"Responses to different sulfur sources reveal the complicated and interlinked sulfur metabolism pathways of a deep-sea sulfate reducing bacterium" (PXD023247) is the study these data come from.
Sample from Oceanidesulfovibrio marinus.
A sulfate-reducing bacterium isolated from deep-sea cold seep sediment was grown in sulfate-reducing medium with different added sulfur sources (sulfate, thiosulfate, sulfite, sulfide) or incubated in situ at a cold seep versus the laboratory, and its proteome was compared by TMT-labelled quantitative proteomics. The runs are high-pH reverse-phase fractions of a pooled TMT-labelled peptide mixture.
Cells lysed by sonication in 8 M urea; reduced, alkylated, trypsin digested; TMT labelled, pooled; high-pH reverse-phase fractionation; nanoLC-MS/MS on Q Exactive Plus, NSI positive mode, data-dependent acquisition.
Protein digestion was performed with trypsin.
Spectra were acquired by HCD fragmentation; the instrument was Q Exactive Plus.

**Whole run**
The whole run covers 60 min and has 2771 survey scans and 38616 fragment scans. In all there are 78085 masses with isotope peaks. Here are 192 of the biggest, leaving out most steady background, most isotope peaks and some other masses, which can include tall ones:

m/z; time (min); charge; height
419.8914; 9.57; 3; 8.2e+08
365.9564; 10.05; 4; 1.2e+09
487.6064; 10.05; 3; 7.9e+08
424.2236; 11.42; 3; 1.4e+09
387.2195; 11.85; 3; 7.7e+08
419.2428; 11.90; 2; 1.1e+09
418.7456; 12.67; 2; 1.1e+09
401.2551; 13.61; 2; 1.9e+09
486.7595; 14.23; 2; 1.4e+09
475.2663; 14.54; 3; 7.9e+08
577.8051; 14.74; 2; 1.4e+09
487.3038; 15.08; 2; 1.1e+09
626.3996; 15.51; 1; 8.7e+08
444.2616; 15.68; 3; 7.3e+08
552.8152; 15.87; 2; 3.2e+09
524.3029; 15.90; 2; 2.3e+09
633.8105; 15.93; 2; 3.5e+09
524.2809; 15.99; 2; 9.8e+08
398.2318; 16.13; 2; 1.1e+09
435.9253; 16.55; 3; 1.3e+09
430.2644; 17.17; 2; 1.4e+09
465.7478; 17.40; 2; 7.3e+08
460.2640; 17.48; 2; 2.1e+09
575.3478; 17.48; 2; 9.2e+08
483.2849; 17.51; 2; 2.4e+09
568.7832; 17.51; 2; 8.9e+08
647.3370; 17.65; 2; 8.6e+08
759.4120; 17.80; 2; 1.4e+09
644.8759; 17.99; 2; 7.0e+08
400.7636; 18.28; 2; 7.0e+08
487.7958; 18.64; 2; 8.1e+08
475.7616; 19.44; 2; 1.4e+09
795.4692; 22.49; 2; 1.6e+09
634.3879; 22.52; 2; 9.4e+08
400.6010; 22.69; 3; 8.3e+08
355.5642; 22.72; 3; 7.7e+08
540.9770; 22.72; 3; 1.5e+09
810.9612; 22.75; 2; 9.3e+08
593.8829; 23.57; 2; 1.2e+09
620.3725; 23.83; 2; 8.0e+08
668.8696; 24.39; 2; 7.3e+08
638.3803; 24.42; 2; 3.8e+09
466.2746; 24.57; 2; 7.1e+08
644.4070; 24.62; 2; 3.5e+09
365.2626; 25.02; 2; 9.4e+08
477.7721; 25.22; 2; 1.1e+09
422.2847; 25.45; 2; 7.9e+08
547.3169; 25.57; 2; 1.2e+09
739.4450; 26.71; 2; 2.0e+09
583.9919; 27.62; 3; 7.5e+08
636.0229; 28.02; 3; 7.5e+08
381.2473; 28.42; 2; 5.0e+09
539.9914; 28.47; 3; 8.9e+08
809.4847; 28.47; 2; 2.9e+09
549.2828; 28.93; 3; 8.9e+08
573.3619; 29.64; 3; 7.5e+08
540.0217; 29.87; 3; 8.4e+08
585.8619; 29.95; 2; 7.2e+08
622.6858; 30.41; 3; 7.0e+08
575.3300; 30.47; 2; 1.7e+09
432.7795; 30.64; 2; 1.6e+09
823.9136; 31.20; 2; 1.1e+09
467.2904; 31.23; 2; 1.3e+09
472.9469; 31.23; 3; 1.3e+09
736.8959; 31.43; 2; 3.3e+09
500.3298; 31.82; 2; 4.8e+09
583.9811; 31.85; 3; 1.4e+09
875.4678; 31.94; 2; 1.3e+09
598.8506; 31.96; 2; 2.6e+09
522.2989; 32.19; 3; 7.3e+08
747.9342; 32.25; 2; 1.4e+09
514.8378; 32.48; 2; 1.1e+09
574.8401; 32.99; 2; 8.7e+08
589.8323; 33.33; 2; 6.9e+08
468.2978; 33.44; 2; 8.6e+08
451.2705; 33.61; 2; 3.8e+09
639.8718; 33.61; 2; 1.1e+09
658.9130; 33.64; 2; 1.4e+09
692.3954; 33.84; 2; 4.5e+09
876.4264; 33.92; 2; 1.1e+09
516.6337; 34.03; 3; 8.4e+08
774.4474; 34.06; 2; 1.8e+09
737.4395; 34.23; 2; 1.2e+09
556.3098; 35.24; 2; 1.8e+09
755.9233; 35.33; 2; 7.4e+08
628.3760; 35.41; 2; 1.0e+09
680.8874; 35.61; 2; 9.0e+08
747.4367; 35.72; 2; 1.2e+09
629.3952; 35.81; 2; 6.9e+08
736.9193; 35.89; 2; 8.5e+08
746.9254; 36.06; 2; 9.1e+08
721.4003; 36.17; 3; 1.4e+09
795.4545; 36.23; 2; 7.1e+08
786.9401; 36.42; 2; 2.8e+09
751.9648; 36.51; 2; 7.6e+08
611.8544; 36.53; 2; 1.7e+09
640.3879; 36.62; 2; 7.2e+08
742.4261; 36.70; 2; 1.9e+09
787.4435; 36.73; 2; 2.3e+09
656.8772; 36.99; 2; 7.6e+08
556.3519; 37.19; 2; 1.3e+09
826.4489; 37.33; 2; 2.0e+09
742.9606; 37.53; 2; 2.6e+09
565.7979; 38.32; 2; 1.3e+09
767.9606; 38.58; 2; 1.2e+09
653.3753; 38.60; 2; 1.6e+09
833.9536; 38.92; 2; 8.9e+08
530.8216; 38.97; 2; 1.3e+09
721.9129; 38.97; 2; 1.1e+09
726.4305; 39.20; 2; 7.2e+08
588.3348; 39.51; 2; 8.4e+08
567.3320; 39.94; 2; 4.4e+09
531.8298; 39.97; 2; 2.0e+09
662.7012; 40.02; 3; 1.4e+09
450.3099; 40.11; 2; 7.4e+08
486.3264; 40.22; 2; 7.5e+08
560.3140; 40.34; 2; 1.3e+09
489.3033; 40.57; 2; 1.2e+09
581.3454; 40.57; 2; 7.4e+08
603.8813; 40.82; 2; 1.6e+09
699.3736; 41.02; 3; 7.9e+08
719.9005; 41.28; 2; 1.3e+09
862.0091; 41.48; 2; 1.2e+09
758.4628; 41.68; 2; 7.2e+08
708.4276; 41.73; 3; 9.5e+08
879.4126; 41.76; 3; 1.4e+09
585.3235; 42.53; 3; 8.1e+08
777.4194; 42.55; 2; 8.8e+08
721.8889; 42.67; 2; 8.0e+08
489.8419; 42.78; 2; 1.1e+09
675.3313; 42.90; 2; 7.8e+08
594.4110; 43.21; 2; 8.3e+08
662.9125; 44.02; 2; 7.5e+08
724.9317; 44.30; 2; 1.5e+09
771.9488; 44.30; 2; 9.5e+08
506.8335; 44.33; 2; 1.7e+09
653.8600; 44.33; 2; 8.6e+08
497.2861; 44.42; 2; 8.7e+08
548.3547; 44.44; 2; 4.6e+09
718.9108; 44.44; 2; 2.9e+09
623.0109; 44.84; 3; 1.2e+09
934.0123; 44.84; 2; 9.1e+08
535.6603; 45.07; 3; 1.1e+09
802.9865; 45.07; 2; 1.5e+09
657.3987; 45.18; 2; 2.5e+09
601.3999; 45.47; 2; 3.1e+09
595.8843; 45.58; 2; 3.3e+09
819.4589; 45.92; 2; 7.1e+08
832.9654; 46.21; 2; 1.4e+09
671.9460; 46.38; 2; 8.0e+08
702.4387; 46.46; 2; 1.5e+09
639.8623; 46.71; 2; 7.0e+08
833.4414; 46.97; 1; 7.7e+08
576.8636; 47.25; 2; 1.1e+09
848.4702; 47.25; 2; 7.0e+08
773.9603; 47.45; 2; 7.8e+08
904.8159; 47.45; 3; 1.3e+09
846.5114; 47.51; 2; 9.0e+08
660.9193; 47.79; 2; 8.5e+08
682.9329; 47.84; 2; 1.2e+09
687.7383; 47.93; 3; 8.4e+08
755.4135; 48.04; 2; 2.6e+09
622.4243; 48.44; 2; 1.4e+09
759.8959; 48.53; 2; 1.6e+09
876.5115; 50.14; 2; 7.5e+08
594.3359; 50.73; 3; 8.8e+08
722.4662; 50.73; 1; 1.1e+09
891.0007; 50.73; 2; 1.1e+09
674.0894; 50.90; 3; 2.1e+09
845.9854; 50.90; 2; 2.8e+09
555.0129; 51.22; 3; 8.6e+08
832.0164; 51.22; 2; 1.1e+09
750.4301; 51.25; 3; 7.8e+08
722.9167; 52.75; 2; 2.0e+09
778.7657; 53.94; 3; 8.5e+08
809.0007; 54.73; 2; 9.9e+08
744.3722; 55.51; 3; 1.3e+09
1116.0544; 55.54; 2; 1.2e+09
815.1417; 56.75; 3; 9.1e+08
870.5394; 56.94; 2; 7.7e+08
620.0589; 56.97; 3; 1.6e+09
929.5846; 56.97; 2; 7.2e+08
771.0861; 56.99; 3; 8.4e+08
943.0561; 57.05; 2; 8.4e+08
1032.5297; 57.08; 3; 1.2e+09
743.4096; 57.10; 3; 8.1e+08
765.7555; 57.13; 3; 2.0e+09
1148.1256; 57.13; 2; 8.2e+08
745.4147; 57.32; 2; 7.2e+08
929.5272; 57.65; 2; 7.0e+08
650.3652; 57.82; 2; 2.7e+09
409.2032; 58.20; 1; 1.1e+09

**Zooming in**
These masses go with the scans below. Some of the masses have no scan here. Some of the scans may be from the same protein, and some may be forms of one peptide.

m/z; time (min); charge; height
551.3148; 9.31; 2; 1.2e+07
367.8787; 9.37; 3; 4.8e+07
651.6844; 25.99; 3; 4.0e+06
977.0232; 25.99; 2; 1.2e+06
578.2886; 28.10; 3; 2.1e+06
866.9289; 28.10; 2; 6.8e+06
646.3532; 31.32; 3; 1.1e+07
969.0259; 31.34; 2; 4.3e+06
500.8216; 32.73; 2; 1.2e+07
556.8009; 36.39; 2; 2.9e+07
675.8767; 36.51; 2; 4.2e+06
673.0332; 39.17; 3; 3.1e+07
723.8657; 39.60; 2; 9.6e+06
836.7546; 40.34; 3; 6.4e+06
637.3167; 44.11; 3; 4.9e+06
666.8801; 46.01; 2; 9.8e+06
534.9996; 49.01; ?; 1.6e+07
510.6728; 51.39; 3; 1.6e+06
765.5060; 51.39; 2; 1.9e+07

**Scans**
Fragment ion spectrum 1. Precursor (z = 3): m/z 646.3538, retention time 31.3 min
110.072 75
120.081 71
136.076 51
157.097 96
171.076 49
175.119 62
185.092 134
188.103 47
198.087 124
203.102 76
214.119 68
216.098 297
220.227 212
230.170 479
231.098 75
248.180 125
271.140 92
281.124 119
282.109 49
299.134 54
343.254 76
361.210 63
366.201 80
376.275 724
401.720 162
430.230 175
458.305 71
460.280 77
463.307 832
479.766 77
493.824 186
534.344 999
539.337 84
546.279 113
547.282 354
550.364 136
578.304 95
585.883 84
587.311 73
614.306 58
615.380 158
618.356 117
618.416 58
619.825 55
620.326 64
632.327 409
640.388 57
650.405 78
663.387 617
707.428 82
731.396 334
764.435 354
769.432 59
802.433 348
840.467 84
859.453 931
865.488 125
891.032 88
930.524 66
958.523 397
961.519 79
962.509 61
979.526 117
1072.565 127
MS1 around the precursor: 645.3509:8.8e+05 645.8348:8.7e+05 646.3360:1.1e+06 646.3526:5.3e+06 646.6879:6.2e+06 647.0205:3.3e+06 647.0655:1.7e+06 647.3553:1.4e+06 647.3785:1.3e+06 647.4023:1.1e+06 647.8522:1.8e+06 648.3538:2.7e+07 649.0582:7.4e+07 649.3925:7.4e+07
Peak labels:
| m/z | ion |
|---|---|
| 376.275 | y1 |
| 463.307 | y2 |
| 534.344 | y3 |
| 663.387 | y4 |
| 764.435 | y5 |
| 865.488 | y6 |
| 979.526 | y7 |
| 361.210 | b1 |
| 460.280 | b2 |
| 632.327 | b4 |
| 731.396 | b5 |
| 802.433 | b6 |
| 859.453 | b7 |
| 958.523 | b8 |
| 1072.565 | b9 |
| 961.519 | y7-H2O |
| 930.524 | a8 |
| 157.097 | int. VG |
| 185.092 | int. TT-H2O |
| 188.103 | int. NT-CO |
| 198.087 | int. NT-H2O |
| 203.102 | int. TT |
| 214.119 | int. VN |
| 216.098 | int. NT |
| 231.098 | int. TE |
| 271.140 | int. GVN |
| 230.170 | whole tag |
What it could be:
- [+229.1629]-MVGDVAGVNTTEASK[+229.1629]: 99%
Source protein: pyruvate carboxylase (E8L03_04525, A0ABX6NCB6)

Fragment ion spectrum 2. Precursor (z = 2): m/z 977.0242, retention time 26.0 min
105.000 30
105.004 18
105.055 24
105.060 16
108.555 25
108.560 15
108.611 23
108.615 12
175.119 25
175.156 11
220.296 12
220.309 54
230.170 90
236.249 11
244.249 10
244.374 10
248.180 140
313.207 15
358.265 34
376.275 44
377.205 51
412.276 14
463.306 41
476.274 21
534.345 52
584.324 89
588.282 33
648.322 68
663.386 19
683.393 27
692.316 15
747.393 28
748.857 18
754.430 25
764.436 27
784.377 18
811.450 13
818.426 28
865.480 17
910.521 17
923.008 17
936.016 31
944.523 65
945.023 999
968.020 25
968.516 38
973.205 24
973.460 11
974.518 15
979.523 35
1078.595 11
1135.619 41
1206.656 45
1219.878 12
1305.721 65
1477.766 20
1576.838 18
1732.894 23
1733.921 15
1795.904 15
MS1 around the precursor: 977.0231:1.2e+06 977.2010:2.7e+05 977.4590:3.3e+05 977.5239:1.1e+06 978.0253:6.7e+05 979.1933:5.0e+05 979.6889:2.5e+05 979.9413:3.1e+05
Against scan 1, the neutral mass is about 15.99 Da heavier. Recurring here: that scan's y1, y2, y3, y4, y5, y6 and y7. Shifted by that mass: that scan's b1 to 377.205, b2 to 476.274, b4 to 648.322, b5 to 747.393, b6 to 818.426.
Peak labels:
| m/z | ion |
|---|---|
| 376.275 | y1 |
| 463.306 | y2 |
| 534.345 | y3 |
| 663.386 | y4 |
| 764.436 | y5 |
| 865.480 | y6 |
| 979.523 | y7 |
| 1078.595 | y8 |
| 1135.619 | y9 |
| 1206.656 | y10 |
| 1305.721 | y11 |
| 1477.766 | y13 |
| 1576.838 | y14 |
| 377.205 | b1 |
| 476.274 | b2 |
| 648.322 | b4 |
| 747.393 | b5 |
| 818.426 | b6 |
| 974.518 | b8 |
| 358.265 | y1-H2O |
| 412.276 | b2-CH4SO |
| 584.324 | b4-CH4SO |
| 683.393 | b5-CH4SO |
| 754.430 | b6-CH4SO |
| 811.450 | b7-CH4SO |
| 910.521 | b8-CH4SO |
| 945.023 | parent-CH4SO²⁺ |
| 968.020 | parent-H2O²⁺ |
| 968.516 | parent-NH3²⁺ |
| 230.170 | whole tag |
What it could be:
- [+229.1629]-M[+15.9949]VGDVAGVNTTEASK[+229.1629]: 99%
Source protein: pyruvate carboxylase (E8L03_04525, A0ABX6NCB6)

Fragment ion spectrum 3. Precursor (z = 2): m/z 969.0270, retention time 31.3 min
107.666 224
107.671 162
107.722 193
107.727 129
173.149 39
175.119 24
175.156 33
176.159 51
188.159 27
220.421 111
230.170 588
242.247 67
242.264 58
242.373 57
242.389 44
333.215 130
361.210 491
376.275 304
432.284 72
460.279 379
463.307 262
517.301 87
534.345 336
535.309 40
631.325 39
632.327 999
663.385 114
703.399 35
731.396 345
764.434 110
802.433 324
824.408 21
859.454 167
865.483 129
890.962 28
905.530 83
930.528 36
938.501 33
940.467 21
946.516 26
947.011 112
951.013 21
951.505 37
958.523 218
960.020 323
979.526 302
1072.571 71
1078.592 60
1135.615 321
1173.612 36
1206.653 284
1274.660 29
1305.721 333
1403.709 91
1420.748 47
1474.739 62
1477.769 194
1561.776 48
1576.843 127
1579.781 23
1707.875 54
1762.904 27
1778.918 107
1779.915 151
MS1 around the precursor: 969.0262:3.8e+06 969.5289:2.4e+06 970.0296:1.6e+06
The same neutral mass as scan 1, at another charge and at about the same time. Recurring here: that scan's b9, y1, y2, y3, y4, y5, y6 and y7.
Peak labels:
| m/z | ion |
|---|---|
| 376.275 | y1 |
| 463.307 | y2 |
| 534.345 | y3 |
| 663.385 | y4 |
| 764.434 | y5 |
| 865.483 | y6 |
| 979.526 | y7 |
| 1078.592 | y8 |
| 1135.615 | y9 |
| 1206.653 | y10 |
| 1305.721 | y11 |
| 1420.748 | y12 |
| 1477.769 | y13 |
| 1576.843 | y14 |
| 361.210 | b1 |
| 460.279 | b2 |
| 517.301 | b3 |
| 632.327 | b4 |
| 731.396 | b5 |
| 802.433 | b6 |
| 859.454 | b7 |
| 958.523 | b8 |
| 1072.571 | b9 |
| 1173.612 | b10 |
| 1274.660 | b11 |
| 1403.709 | b12 |
| 1474.739 | b13 |
| 1561.776 | b14 |
| 333.215 | a1 |
| 432.284 | a2 |
| 703.399 | a5 |
| 930.528 | a8 |
| 960.020 | parent-H2O²⁺ |
| 230.170 | whole tag |
What it could be:
- [+229.1629]-MVGDVAGVNTTEASK[+229.1629]: 99%
Source protein: pyruvate carboxylase (E8L03_04525, A0ABX6NCB6)

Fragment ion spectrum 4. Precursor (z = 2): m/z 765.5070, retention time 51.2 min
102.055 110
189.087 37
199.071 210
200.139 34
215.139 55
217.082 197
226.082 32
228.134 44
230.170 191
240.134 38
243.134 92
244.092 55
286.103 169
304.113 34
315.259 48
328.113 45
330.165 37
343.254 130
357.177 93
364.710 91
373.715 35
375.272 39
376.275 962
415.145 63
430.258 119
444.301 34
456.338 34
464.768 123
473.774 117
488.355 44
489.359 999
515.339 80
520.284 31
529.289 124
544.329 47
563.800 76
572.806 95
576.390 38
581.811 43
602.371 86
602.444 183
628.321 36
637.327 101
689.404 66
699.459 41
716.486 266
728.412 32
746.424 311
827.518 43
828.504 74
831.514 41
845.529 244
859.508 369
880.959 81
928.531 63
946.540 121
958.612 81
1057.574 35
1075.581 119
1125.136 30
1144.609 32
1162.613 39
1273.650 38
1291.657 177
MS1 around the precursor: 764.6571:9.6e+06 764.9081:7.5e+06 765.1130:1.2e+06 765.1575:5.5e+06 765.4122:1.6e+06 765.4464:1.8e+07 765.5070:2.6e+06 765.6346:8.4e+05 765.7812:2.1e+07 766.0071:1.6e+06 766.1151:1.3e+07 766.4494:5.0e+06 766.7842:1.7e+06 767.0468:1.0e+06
Peak labels:
| m/z | ion |
|---|---|
| 376.275 | y1 |
| 489.359 | y2 |
| 576.390 | y3 |
| 343.254 | b1 |
| 456.338 | b2 |
| 315.259 | a1 |
| 230.170 | whole tag |
What it could be:
- [+229.1629]-ILSVNVVSLK[+229.1629]: 98%
Source protein: Bifunctional nuclease family protein (DQK91_09410, A0A6P1ZKL3)

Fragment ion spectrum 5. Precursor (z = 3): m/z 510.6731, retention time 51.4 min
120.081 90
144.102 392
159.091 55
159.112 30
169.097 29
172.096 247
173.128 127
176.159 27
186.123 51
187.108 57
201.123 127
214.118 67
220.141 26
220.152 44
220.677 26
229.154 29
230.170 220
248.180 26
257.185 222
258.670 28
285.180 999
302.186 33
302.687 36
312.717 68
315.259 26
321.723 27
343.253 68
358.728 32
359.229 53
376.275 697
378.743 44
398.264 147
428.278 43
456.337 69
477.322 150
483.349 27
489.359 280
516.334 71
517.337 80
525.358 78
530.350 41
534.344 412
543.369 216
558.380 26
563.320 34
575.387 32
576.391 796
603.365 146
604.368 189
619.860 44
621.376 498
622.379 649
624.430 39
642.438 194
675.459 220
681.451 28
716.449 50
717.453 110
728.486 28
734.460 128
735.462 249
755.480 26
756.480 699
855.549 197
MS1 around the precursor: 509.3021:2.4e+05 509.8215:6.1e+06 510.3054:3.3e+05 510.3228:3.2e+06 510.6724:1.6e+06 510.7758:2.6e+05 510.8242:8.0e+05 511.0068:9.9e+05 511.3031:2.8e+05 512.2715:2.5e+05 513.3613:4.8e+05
The same neutral mass as scan 4, at another charge and at about the same time. The peaks in common include scan 4's b1, b2, y1, y2 and y3.
Peak labels:
| m/z | ion |
|---|---|
| 376.275 | y1 |
| 489.359 | y2 |
| 576.391 | y3 |
| 675.459 | y4 |
| 343.253 | b1 |
| 456.337 | b2 |
| 543.369 | b3 |
| 642.438 | b4 |
| 756.480 | b5 |
| 855.549 | b6 |
| 558.380 | y3-H2O |
| 525.358 | b3-H2O |
| 624.430 | b4-H2O |
| 315.259 | a1 |
| 728.486 | a5 |
| 230.170 | whole tag |
What it could be:
- [+229.1629]-ILSVNVVSLK[+229.1629]: 99%
Source protein: Bifunctional nuclease family protein (DQK91_09410, A0A6P1ZKL3)

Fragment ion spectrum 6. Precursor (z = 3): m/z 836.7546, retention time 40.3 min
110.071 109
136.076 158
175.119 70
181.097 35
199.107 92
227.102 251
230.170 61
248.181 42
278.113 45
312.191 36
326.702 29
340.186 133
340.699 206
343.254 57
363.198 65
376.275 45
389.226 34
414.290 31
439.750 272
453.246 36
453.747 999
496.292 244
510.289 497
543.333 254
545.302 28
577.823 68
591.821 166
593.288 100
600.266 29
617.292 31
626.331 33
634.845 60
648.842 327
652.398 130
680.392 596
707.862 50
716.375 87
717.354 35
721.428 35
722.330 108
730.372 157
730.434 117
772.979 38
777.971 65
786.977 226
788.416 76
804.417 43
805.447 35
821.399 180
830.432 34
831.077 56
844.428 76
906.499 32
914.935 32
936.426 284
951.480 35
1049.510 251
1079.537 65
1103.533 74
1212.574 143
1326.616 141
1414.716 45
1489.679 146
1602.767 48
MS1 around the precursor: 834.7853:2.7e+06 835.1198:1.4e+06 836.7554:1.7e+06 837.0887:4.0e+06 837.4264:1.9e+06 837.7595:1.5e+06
Peak labels:
| m/z | ion |
|---|---|
| 175.119 | y1 |
| 363.198 | y3 |
| 593.288 | y5 |
| 722.330 | y6 |
| 821.399 | y7 |
| 936.426 | y8 |
| 1049.510 | y9 |
| 1212.574 | y10 |
| 1326.616 | y11 |
| 1489.679 | y12 |
| 1602.767 | y13 |
| 914.935 | y15²⁺ |
| 343.254 | b1 |
| 414.290 | b2 |
| 543.333 | b3 |
| 680.392 | b4 |
| 340.699 | b4²⁺ |
| 389.226 | b5²⁺ |
| 453.747 | b6²⁺ |
| 510.289 | b7²⁺ |
| 591.821 | b8²⁺ |
| 648.842 | b9²⁺ |
| 730.372 | b10²⁺ |
| 844.428 | b12²⁺ |
| 652.398 | a4 |
| 831.077 | parent-NH3³⁺ |
| 199.107 | int. PE-CO |
| 227.102 | int. PE |
| 278.113 | int. YN |
| 340.186 | int. PEI |
| 617.292 | int. PEIYN |
| 110.071 | H immonium |
| 136.076 | Y immonium |
| 230.170 | whole tag |
What it could be:
- [+229.1629]-IAEHPEIYNYLDVETESTR: 99%
Source protein: pyruvate carboxylase (E8L03_04525, A0ABX6NCB6)

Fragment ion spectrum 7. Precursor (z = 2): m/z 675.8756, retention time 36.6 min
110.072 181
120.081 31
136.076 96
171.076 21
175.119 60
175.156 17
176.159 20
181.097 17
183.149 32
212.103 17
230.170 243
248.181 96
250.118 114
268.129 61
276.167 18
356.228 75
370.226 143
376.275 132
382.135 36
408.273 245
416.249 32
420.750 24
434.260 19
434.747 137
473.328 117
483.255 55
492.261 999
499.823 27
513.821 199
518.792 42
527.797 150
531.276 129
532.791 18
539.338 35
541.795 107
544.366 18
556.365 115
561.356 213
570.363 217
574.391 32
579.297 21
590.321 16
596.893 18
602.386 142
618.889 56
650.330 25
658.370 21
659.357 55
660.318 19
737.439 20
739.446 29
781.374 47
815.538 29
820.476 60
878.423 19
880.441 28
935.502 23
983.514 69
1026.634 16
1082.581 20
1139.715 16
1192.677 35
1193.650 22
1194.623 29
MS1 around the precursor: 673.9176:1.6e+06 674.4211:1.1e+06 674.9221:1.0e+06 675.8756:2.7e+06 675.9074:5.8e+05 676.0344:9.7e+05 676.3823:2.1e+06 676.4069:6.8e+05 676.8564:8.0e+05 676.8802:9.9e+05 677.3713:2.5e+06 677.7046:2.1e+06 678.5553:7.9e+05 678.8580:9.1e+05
Peak labels:
| m/z | ion |
|---|---|
| 376.275 | y1 |
| 473.328 | y2 |
| 544.366 | y3 |
| 820.476 | y5 |
| 935.502 | y6 |
| 416.249 | b1 |
| 531.276 | b2 |
| 660.318 | b3 |
| 878.423 | b5 |
| 120.081 | F immonium |
| 230.170 | whole tag |
What it could be:
- [+229.1629]-WN[+0.9840]EFAPK[+229.1629]: 85%
Source protein: pyruvate carboxylase (E8L03_04525, A0ABX6NCB6)

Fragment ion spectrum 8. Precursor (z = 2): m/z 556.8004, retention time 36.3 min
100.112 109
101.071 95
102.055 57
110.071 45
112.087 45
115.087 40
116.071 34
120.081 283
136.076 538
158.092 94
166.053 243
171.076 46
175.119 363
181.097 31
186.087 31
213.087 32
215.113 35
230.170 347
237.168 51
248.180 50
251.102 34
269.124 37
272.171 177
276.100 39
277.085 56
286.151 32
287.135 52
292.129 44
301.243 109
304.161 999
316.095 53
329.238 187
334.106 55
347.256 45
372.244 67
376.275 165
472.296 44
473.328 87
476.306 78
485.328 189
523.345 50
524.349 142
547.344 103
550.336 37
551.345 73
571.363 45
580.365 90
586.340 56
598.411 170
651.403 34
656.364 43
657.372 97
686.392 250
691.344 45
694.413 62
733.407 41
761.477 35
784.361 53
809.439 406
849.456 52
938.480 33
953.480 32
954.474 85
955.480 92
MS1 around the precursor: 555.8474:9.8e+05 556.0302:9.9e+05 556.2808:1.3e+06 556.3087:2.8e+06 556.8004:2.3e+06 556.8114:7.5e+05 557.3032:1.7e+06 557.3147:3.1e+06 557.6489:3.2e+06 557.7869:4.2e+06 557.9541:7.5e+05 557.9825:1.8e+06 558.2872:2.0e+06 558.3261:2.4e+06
Peak labels:
| m/z | ion |
|---|---|
| 175.119 | y1 |
| 304.161 | y2 |
| 784.361 | y6 |
| 329.238 | b1 |
| 476.306 | b2 |
| 547.344 | b3 |
| 694.413 | b4 |
| 809.439 | b5 |
| 938.480 | b6 |
| 158.092 | y1-NH3 |
| 286.151 | y2-H2O |
| 287.135 | y2-NH3 |
| 301.243 | a1 |
| 102.055 | E immonium |
| 112.087 | R-NH3 immonium |
| 120.081 | F immonium |
| 230.170 | whole tag |
What it could be:
- [+229.1629]-VFAFDER: 99%
Source protein: pyruvate carboxylase (E8L03_04525, A0ABX6NCB6)

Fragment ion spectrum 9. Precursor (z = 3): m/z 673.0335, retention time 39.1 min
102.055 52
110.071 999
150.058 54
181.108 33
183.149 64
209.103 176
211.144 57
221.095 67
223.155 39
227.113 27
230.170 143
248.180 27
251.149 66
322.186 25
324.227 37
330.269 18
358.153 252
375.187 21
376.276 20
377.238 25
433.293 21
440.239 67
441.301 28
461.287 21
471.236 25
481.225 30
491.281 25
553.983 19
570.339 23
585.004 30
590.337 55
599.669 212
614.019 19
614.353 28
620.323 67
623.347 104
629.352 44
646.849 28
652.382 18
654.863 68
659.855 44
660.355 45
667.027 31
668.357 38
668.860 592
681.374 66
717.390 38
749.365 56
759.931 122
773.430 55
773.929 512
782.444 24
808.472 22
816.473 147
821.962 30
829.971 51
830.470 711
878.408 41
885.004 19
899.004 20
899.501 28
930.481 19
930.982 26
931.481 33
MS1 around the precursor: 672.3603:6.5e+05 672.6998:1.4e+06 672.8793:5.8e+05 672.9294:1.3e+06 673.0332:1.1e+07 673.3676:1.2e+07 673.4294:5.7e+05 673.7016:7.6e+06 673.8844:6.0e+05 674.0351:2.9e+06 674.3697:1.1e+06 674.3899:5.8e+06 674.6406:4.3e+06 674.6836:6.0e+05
Peak labels:
| m/z | ion |
|---|---|
| 150.058 | y1 |
| 221.095 | y2 |
| 358.153 | y3 |
| 471.236 | y4 |
| 681.374 | y6 |
| 570.339 | y8²⁺ |
| 377.238 | b1 |
| 491.281 | b2 |
| 620.323 | b3 |
| 749.365 | b4 |
| 878.408 | b5 |
| 668.860 | b7²⁺ |
| 717.390 | b8²⁺ |
| 773.929 | b9²⁺ |
| 830.470 | b10²⁺ |
| 899.004 | b11²⁺ |
| 659.855 | b7-H2O²⁺ |
| 821.962 | b10-NH3²⁺ |
| 667.027 | parent-H2O³⁺ |
| 181.108 | int. HA-CO |
| 183.149 | int. PL-CO |
| 209.103 | int. HA |
| 211.144 | int. PL |
| 223.155 | int. LH-CO |
| 251.149 | int. LH |
| 322.186 | int. LHA |
| 324.227 | int. PLL |
| 461.287 | int. PLLH |
| 102.055 | E immonium |
| 110.071 | H immonium |
| 230.170 | whole tag |
| 660.355 | b7-H2O²⁺ M+1 |
| 899.501 | b11²⁺ M+1 |
What it could be:
- [+229.1629]-FNEEETK[+229.1629]PLLHAM: 99%
Source protein: pyruvate carboxylase (E8L03_04525, A0ABX6NCB6)

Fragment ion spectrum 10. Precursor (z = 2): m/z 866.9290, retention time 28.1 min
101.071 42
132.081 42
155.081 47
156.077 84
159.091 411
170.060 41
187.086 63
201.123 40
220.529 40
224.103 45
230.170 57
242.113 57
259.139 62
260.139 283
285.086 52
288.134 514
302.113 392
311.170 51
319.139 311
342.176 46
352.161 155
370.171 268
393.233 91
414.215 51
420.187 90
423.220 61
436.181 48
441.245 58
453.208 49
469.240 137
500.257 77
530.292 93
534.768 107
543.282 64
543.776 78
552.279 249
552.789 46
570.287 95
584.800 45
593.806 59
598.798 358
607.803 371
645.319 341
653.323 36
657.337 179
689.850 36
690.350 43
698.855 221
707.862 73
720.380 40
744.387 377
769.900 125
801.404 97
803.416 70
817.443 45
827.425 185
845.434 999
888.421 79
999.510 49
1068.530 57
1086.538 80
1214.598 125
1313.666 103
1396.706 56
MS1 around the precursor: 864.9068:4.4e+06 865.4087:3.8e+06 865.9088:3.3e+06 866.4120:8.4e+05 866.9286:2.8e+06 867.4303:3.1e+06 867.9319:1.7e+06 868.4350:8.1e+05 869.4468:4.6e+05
Peak labels:
| m/z | ion |
|---|---|
| 319.139 | y2 |
| 420.187 | y3 |
| 888.421 | y8 |
| 393.233 | b1 |
| 530.292 | b2 |
| 645.319 | b3 |
| 744.387 | b4 |
| 845.434 | b5 |
| 999.510 | b7 |
| 500.257 | b7²⁺ |
| 1086.538 | b8 |
| 543.776 | b8²⁺ |
| 1214.598 | b9 |
| 607.803 | b9²⁺ |
| 1313.666 | b10 |
| 657.337 | b10²⁺ |
| 707.862 | b11²⁺ |
| 302.113 | y2-NH3 |
| 827.425 | b5-H2O |
| 1068.530 | b8-H2O |
| 534.768 | b8-H2O²⁺ |
| 598.798 | b9-H2O²⁺ |
| 1396.706 | b11-H2O |
| 698.855 | b11-H2O²⁺ |
| 817.443 | a5 |
| 155.081 | int. PG |
| 201.123 | int. VT |
| 224.103 | int. PGS-H2O |
| 242.113 | int. PGS |
| 260.139 | int. TW-CO |
| 288.134 | int. TW |
| 352.161 | int. HDV |
| 370.171 | int. PGSQ |
| 453.208 | int. HDVT |
| 469.240 | int. PGSQV |
| 570.287 | int. PGSQVT |
| 101.071 | Q immonium |
| 159.091 | W immonium |
| 230.170 | whole tag |
What it could be:
- [+229.1629]-YHDVTPGSQVTWN: 99%
Source protein: pyruvate carboxylase (E8L03_04525, A0ABX6NCB6)

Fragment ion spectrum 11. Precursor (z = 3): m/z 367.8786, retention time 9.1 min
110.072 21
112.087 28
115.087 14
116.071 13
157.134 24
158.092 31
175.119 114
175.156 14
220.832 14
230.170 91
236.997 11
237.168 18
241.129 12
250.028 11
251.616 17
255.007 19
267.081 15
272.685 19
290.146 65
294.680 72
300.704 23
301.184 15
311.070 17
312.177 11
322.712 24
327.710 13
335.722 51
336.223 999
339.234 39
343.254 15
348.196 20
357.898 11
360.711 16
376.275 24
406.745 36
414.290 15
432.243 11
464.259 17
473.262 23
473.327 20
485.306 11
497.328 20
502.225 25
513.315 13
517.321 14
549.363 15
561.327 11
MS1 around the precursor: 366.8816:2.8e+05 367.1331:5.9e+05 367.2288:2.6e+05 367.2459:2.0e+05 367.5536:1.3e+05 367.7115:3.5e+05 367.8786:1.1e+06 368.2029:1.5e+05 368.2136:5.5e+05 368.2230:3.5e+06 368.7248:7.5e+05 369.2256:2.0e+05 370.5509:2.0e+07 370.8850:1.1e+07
Peak labels:
| m/z | ion |
|---|---|
| 175.119 | y1 |
| 290.146 | y2 |
| 502.225 | y4 |
| 251.616 | y4²⁺ |
| 343.254 | b1 |
| 300.704 | b3²⁺ |
| 406.745 | b5²⁺ |
| 464.259 | b6²⁺ |
| 158.092 | y1-NH3 |
| 112.087 | R-NH3 immonium |
| 230.170 | whole tag |
What it could be:
- [+229.1629]-ITRPDDR: 95%
Source protein: pyruvate carboxylase (E8L03_04525, A0ABX6NCB6)

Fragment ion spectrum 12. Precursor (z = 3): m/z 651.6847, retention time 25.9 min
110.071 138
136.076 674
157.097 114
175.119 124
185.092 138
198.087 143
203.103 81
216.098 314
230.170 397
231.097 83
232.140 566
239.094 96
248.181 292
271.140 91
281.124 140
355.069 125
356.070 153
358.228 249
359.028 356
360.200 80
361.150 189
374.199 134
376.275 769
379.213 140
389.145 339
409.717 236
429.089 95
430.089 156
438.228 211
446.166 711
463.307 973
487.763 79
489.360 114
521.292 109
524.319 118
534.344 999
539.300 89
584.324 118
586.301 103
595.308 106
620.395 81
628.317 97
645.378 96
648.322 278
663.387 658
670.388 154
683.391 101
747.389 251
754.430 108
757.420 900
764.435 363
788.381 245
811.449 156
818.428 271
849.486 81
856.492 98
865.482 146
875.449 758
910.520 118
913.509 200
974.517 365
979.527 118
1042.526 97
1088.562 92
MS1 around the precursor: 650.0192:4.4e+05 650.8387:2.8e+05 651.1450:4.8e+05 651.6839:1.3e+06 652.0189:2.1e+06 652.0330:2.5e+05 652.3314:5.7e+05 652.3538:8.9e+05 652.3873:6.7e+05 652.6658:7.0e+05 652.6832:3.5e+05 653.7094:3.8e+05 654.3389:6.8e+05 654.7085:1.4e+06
The same neutral mass as scan 2, in a different charge state and at about the same time. The peaks in common include scan 2's b8, y1, y2, y3, y4, y5, y6 and y7.
Peak labels:
| m/z | ion |
|---|---|
| 376.275 | y1 |
| 463.307 | y2 |
| 534.344 | y3 |
| 663.387 | y4 |
| 764.435 | y5 |
| 865.482 | y6 |
| 979.527 | y7 |
| 648.322 | b4 |
| 747.389 | b5 |
| 818.428 | b6 |
| 875.449 | b7 |
| 974.517 | b8 |
| 1088.562 | b9 |
| 645.378 | y4-H2O |
| 584.324 | b4-CH4SO |
| 683.391 | b5-CH4SO |
| 754.430 | b6-CH4SO |
| 811.449 | b7-CH4SO |
| 910.520 | b8-CH4SO |
| 271.140 | int. GVN |
| 230.170 | whole tag |
What it could be:
- [+229.1629]-M[+15.9949]VGDVAGVNTTEASK[+229.1629]: 99%
Source protein: pyruvate carboxylase (E8L03_04525, A0ABX6NCB6)

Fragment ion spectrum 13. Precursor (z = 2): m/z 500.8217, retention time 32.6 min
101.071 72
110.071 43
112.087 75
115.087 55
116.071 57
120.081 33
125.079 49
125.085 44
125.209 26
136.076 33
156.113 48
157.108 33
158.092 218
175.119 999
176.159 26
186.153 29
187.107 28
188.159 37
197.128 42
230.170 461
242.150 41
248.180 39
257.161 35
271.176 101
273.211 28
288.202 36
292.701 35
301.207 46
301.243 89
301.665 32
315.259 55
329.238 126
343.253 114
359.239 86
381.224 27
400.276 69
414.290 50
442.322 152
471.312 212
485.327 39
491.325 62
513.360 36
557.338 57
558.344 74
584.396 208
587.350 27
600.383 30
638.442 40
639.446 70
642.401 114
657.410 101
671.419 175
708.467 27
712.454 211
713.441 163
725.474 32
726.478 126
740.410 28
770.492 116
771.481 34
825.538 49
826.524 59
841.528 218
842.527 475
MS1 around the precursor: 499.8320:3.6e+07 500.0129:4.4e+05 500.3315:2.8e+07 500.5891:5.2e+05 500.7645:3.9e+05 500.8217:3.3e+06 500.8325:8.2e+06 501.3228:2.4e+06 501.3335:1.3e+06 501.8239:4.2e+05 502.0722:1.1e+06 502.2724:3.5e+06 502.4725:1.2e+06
Peak labels:
| m/z | ion |
|---|---|
| 175.119 | y1 |
| 288.202 | y2 |
| 359.239 | y3 |
| 587.350 | y5 |
| 301.207 | b1 |
| 414.290 | b2 |
| 513.360 | b3 |
| 642.401 | b4 |
| 713.441 | b5 |
| 826.524 | b6 |
| 157.108 | y1-H2O |
| 158.092 | y1-NH3 |
| 271.176 | y2-NH3 |
| 273.211 | a1 |
| 112.087 | R-NH3 immonium |
| 230.170 | whole tag |
What it could be:
- [+229.1629]-ALVEALR: 98%
Source protein: pyruvate carboxylase (E8L03_04525, A0ABX6NCB6)
Another precursor seems to contribute: [+229.1629]-VAALQLR, charge 2, m/z 500.33; its peaks: b2 400.276, b3 471.312, b4 584.396, y5 600.383, y6 671.419, b5 712.454, b6 825.538

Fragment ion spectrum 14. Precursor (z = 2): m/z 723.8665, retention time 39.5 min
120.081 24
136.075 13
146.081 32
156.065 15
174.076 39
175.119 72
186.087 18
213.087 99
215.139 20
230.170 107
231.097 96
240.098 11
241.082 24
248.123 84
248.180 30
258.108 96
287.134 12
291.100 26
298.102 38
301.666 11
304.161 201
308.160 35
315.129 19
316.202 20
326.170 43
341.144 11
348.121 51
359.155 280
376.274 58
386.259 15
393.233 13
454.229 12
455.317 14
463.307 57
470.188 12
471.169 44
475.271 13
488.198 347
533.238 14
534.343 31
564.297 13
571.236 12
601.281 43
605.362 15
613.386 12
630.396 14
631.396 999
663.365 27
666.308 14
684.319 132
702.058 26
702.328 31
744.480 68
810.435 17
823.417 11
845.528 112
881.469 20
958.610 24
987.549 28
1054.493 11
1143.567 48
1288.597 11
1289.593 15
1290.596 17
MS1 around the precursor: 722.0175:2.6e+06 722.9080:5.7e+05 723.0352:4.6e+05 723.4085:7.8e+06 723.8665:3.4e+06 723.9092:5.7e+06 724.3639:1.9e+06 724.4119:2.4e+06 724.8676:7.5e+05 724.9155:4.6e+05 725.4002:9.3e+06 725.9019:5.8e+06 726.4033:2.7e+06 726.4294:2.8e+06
Against scan 8, this peptide measures about 334.13 Da heavier. Recurring here: scan 8's y1 and y2. Moved by the same mass: that scan's b1 to 663.365 (b4 here), b2 to 810.435 (b5 here), b3 to 881.469 (b6 here), b5 to 1143.567 (b8 here).
Peak labels:
| m/z | ion |
|---|---|
| 175.119 | y1 |
| 304.161 | y2 |
| 1054.493 | y9 |
| 393.233 | b1 |
| 564.297 | b3 |
| 663.365 | b4 |
| 810.435 | b5 |
| 881.469 | b6 |
| 1143.567 | b8 |
| 287.134 | y2-NH3 |
| 120.081 | F immonium |
| 136.075 | Y immonium |
| 230.170 | whole tag |
What it could be:
- [+229.1629]-YGNVFAFDER: 90%
Source protein: pyruvate carboxylase (E8L03_04525, A0ABX6NCB6)

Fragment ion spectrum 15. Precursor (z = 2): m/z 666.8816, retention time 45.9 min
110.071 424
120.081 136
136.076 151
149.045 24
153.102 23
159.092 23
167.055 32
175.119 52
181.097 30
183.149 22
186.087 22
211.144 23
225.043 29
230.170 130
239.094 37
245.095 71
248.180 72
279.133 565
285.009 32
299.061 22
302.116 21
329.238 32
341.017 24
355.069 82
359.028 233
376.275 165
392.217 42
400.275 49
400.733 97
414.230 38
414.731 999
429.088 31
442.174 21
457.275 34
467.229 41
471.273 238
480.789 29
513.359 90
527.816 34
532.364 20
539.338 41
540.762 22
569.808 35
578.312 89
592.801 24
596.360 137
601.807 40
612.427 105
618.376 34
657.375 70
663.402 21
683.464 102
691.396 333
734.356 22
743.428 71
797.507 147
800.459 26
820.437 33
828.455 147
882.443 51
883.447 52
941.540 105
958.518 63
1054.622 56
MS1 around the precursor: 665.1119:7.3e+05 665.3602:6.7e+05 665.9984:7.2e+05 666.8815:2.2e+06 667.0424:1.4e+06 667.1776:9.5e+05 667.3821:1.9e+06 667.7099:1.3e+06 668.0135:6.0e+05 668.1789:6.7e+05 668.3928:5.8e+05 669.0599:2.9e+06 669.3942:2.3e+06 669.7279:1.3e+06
Peak labels:
| m/z | ion |
|---|---|
| 279.133 | y2 |
| 392.217 | y3 |
| 578.312 | b3 |
| 691.396 | b4 |
| 828.455 | b5 |
| 414.731 | b5²⁺ |
| 941.540 | b6 |
| 471.273 | b6²⁺ |
| 1054.622 | b7 |
| 527.816 | b7²⁺ |
| 663.402 | a4 |
| 800.459 | a5 |
| 183.149 | int. LP-CO |
| 211.144 | int. LP |
| 110.071 | H immonium |
| 136.076 | Y immonium |
| 230.170 | whole tag |
What it could be:
- [+229.1629]-QGYIHLLPY: 90%
Source protein: pyruvate carboxylase (E8L03_04525, A0ABX6NCB6)

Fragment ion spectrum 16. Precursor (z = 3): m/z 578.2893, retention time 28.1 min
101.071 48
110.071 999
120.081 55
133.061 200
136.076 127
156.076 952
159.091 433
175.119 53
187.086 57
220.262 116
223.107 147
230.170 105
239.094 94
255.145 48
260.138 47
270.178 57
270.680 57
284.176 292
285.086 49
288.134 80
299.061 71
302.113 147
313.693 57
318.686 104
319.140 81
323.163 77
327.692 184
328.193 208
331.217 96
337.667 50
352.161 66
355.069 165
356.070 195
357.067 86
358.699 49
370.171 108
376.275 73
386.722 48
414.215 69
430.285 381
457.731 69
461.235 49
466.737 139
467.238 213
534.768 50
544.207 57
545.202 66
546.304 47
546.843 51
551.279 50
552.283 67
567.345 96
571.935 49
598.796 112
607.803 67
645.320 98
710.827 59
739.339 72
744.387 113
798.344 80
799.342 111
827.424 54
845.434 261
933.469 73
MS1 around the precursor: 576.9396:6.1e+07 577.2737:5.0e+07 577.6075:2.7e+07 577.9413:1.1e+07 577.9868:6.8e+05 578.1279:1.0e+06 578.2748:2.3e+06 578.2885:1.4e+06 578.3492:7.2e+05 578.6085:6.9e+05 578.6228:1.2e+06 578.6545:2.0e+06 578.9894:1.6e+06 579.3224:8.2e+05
The same neutral mass as scan 10, at another charge and at about the same time. Recurring here: scan 10's b3, b4, b5, b9²⁺ and y2.
Peak labels:
| m/z | ion |
|---|---|
| 133.061 | y1 |
| 319.140 | y2 |
| 645.320 | b3 |
| 323.163 | b3²⁺ |
| 744.387 | b4 |
| 845.434 | b5 |
| 607.803 | b9²⁺ |
| 302.113 | y2-NH3 |
| 827.424 | b5-H2O |
| 414.215 | b5-H2O²⁺ |
| 534.768 | b8-H2O²⁺ |
| 598.796 | b9-H2O²⁺ |
| 352.161 | int. HDV |
| 370.171 | int. PGSQ |
| 101.071 | Q immonium |
| 110.071 | H immonium |
| 136.076 | Y immonium |
| 159.091 | W immonium |
| 230.170 | whole tag |
What it could be:
- [+229.1629]-YHDVTPGSQVTWN: 99%
Source protein: pyruvate carboxylase (E8L03_04525, A0ABX6NCB6)

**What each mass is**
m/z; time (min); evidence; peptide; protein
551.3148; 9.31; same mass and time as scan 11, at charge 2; [+229.1629]-ITRPDDR; pyruvate carboxylase (A0ABX6NCB6)
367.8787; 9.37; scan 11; [+229.1629]-ITRPDDR; pyruvate carboxylase (A0ABX6NCB6)
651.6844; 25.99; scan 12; [+229.1629]-M[+15.9949]VGDVAGVNTTEASK[+229.1629]; pyruvate carboxylase (A0ABX6NCB6)
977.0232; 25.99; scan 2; [+229.1629]-M[+15.9949]VGDVAGVNTTEASK[+229.1629]; pyruvate carboxylase (A0ABX6NCB6)
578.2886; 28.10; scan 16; [+229.1629]-YHDVTPGSQVTWN; pyruvate carboxylase (A0ABX6NCB6)
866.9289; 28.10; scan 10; [+229.1629]-YHDVTPGSQVTWN; pyruvate carboxylase (A0ABX6NCB6)
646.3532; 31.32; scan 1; [+229.1629]-MVGDVAGVNTTEASK[+229.1629]; pyruvate carboxylase (A0ABX6NCB6)
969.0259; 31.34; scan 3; [+229.1629]-MVGDVAGVNTTEASK[+229.1629]; pyruvate carboxylase (A0ABX6NCB6)
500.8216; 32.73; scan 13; [+229.1629]-ALVEALR; pyruvate carboxylase (A0ABX6NCB6)
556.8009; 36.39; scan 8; [+229.1629]-VFAFDER; pyruvate carboxylase (A0ABX6NCB6)
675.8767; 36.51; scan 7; [+229.1629]-WN[+0.9840]EFAPK[+229.1629]; pyruvate carboxylase (A0ABX6NCB6)
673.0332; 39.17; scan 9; [+229.1629]-FNEEETK[+229.1629]PLLHAM; pyruvate carboxylase (A0ABX6NCB6)
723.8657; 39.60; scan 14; [+229.1629]-YGNVFAFDER; pyruvate carboxylase (A0ABX6NCB6)
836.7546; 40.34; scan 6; [+229.1629]-IAEHPEIYNYLDVETESTR; pyruvate carboxylase (A0ABX6NCB6)
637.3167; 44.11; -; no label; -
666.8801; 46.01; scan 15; [+229.1629]-QGYIHLLPY; pyruvate carboxylase (A0ABX6NCB6)
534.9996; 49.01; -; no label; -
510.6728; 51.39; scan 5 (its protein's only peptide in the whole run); [+229.1629]-ILSVNVVSLK[+229.1629]; Bifunctional nuclease family protein (A0A6P1ZKL3) (rests on one peptide)
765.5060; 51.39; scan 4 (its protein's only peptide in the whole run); [+229.1629]-ILSVNVVSLK[+229.1629]; Bifunctional nuclease family protein (A0A6P1ZKL3) (rests on one peptide)

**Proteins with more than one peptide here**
- Scans 1, 2, 3, 6, 7, 8, 9, 10, 11, 12, 13, 14, 15 and 16: 10 peptides of pyruvate carboxylase (E8L03_04525, A0ABX6NCB6). These scans cover residues 229-238, 336-348, 454-472, 604-610, 701-715, 735-741, 862-870, 884-896 and 1079-1085 of its 1234 residues.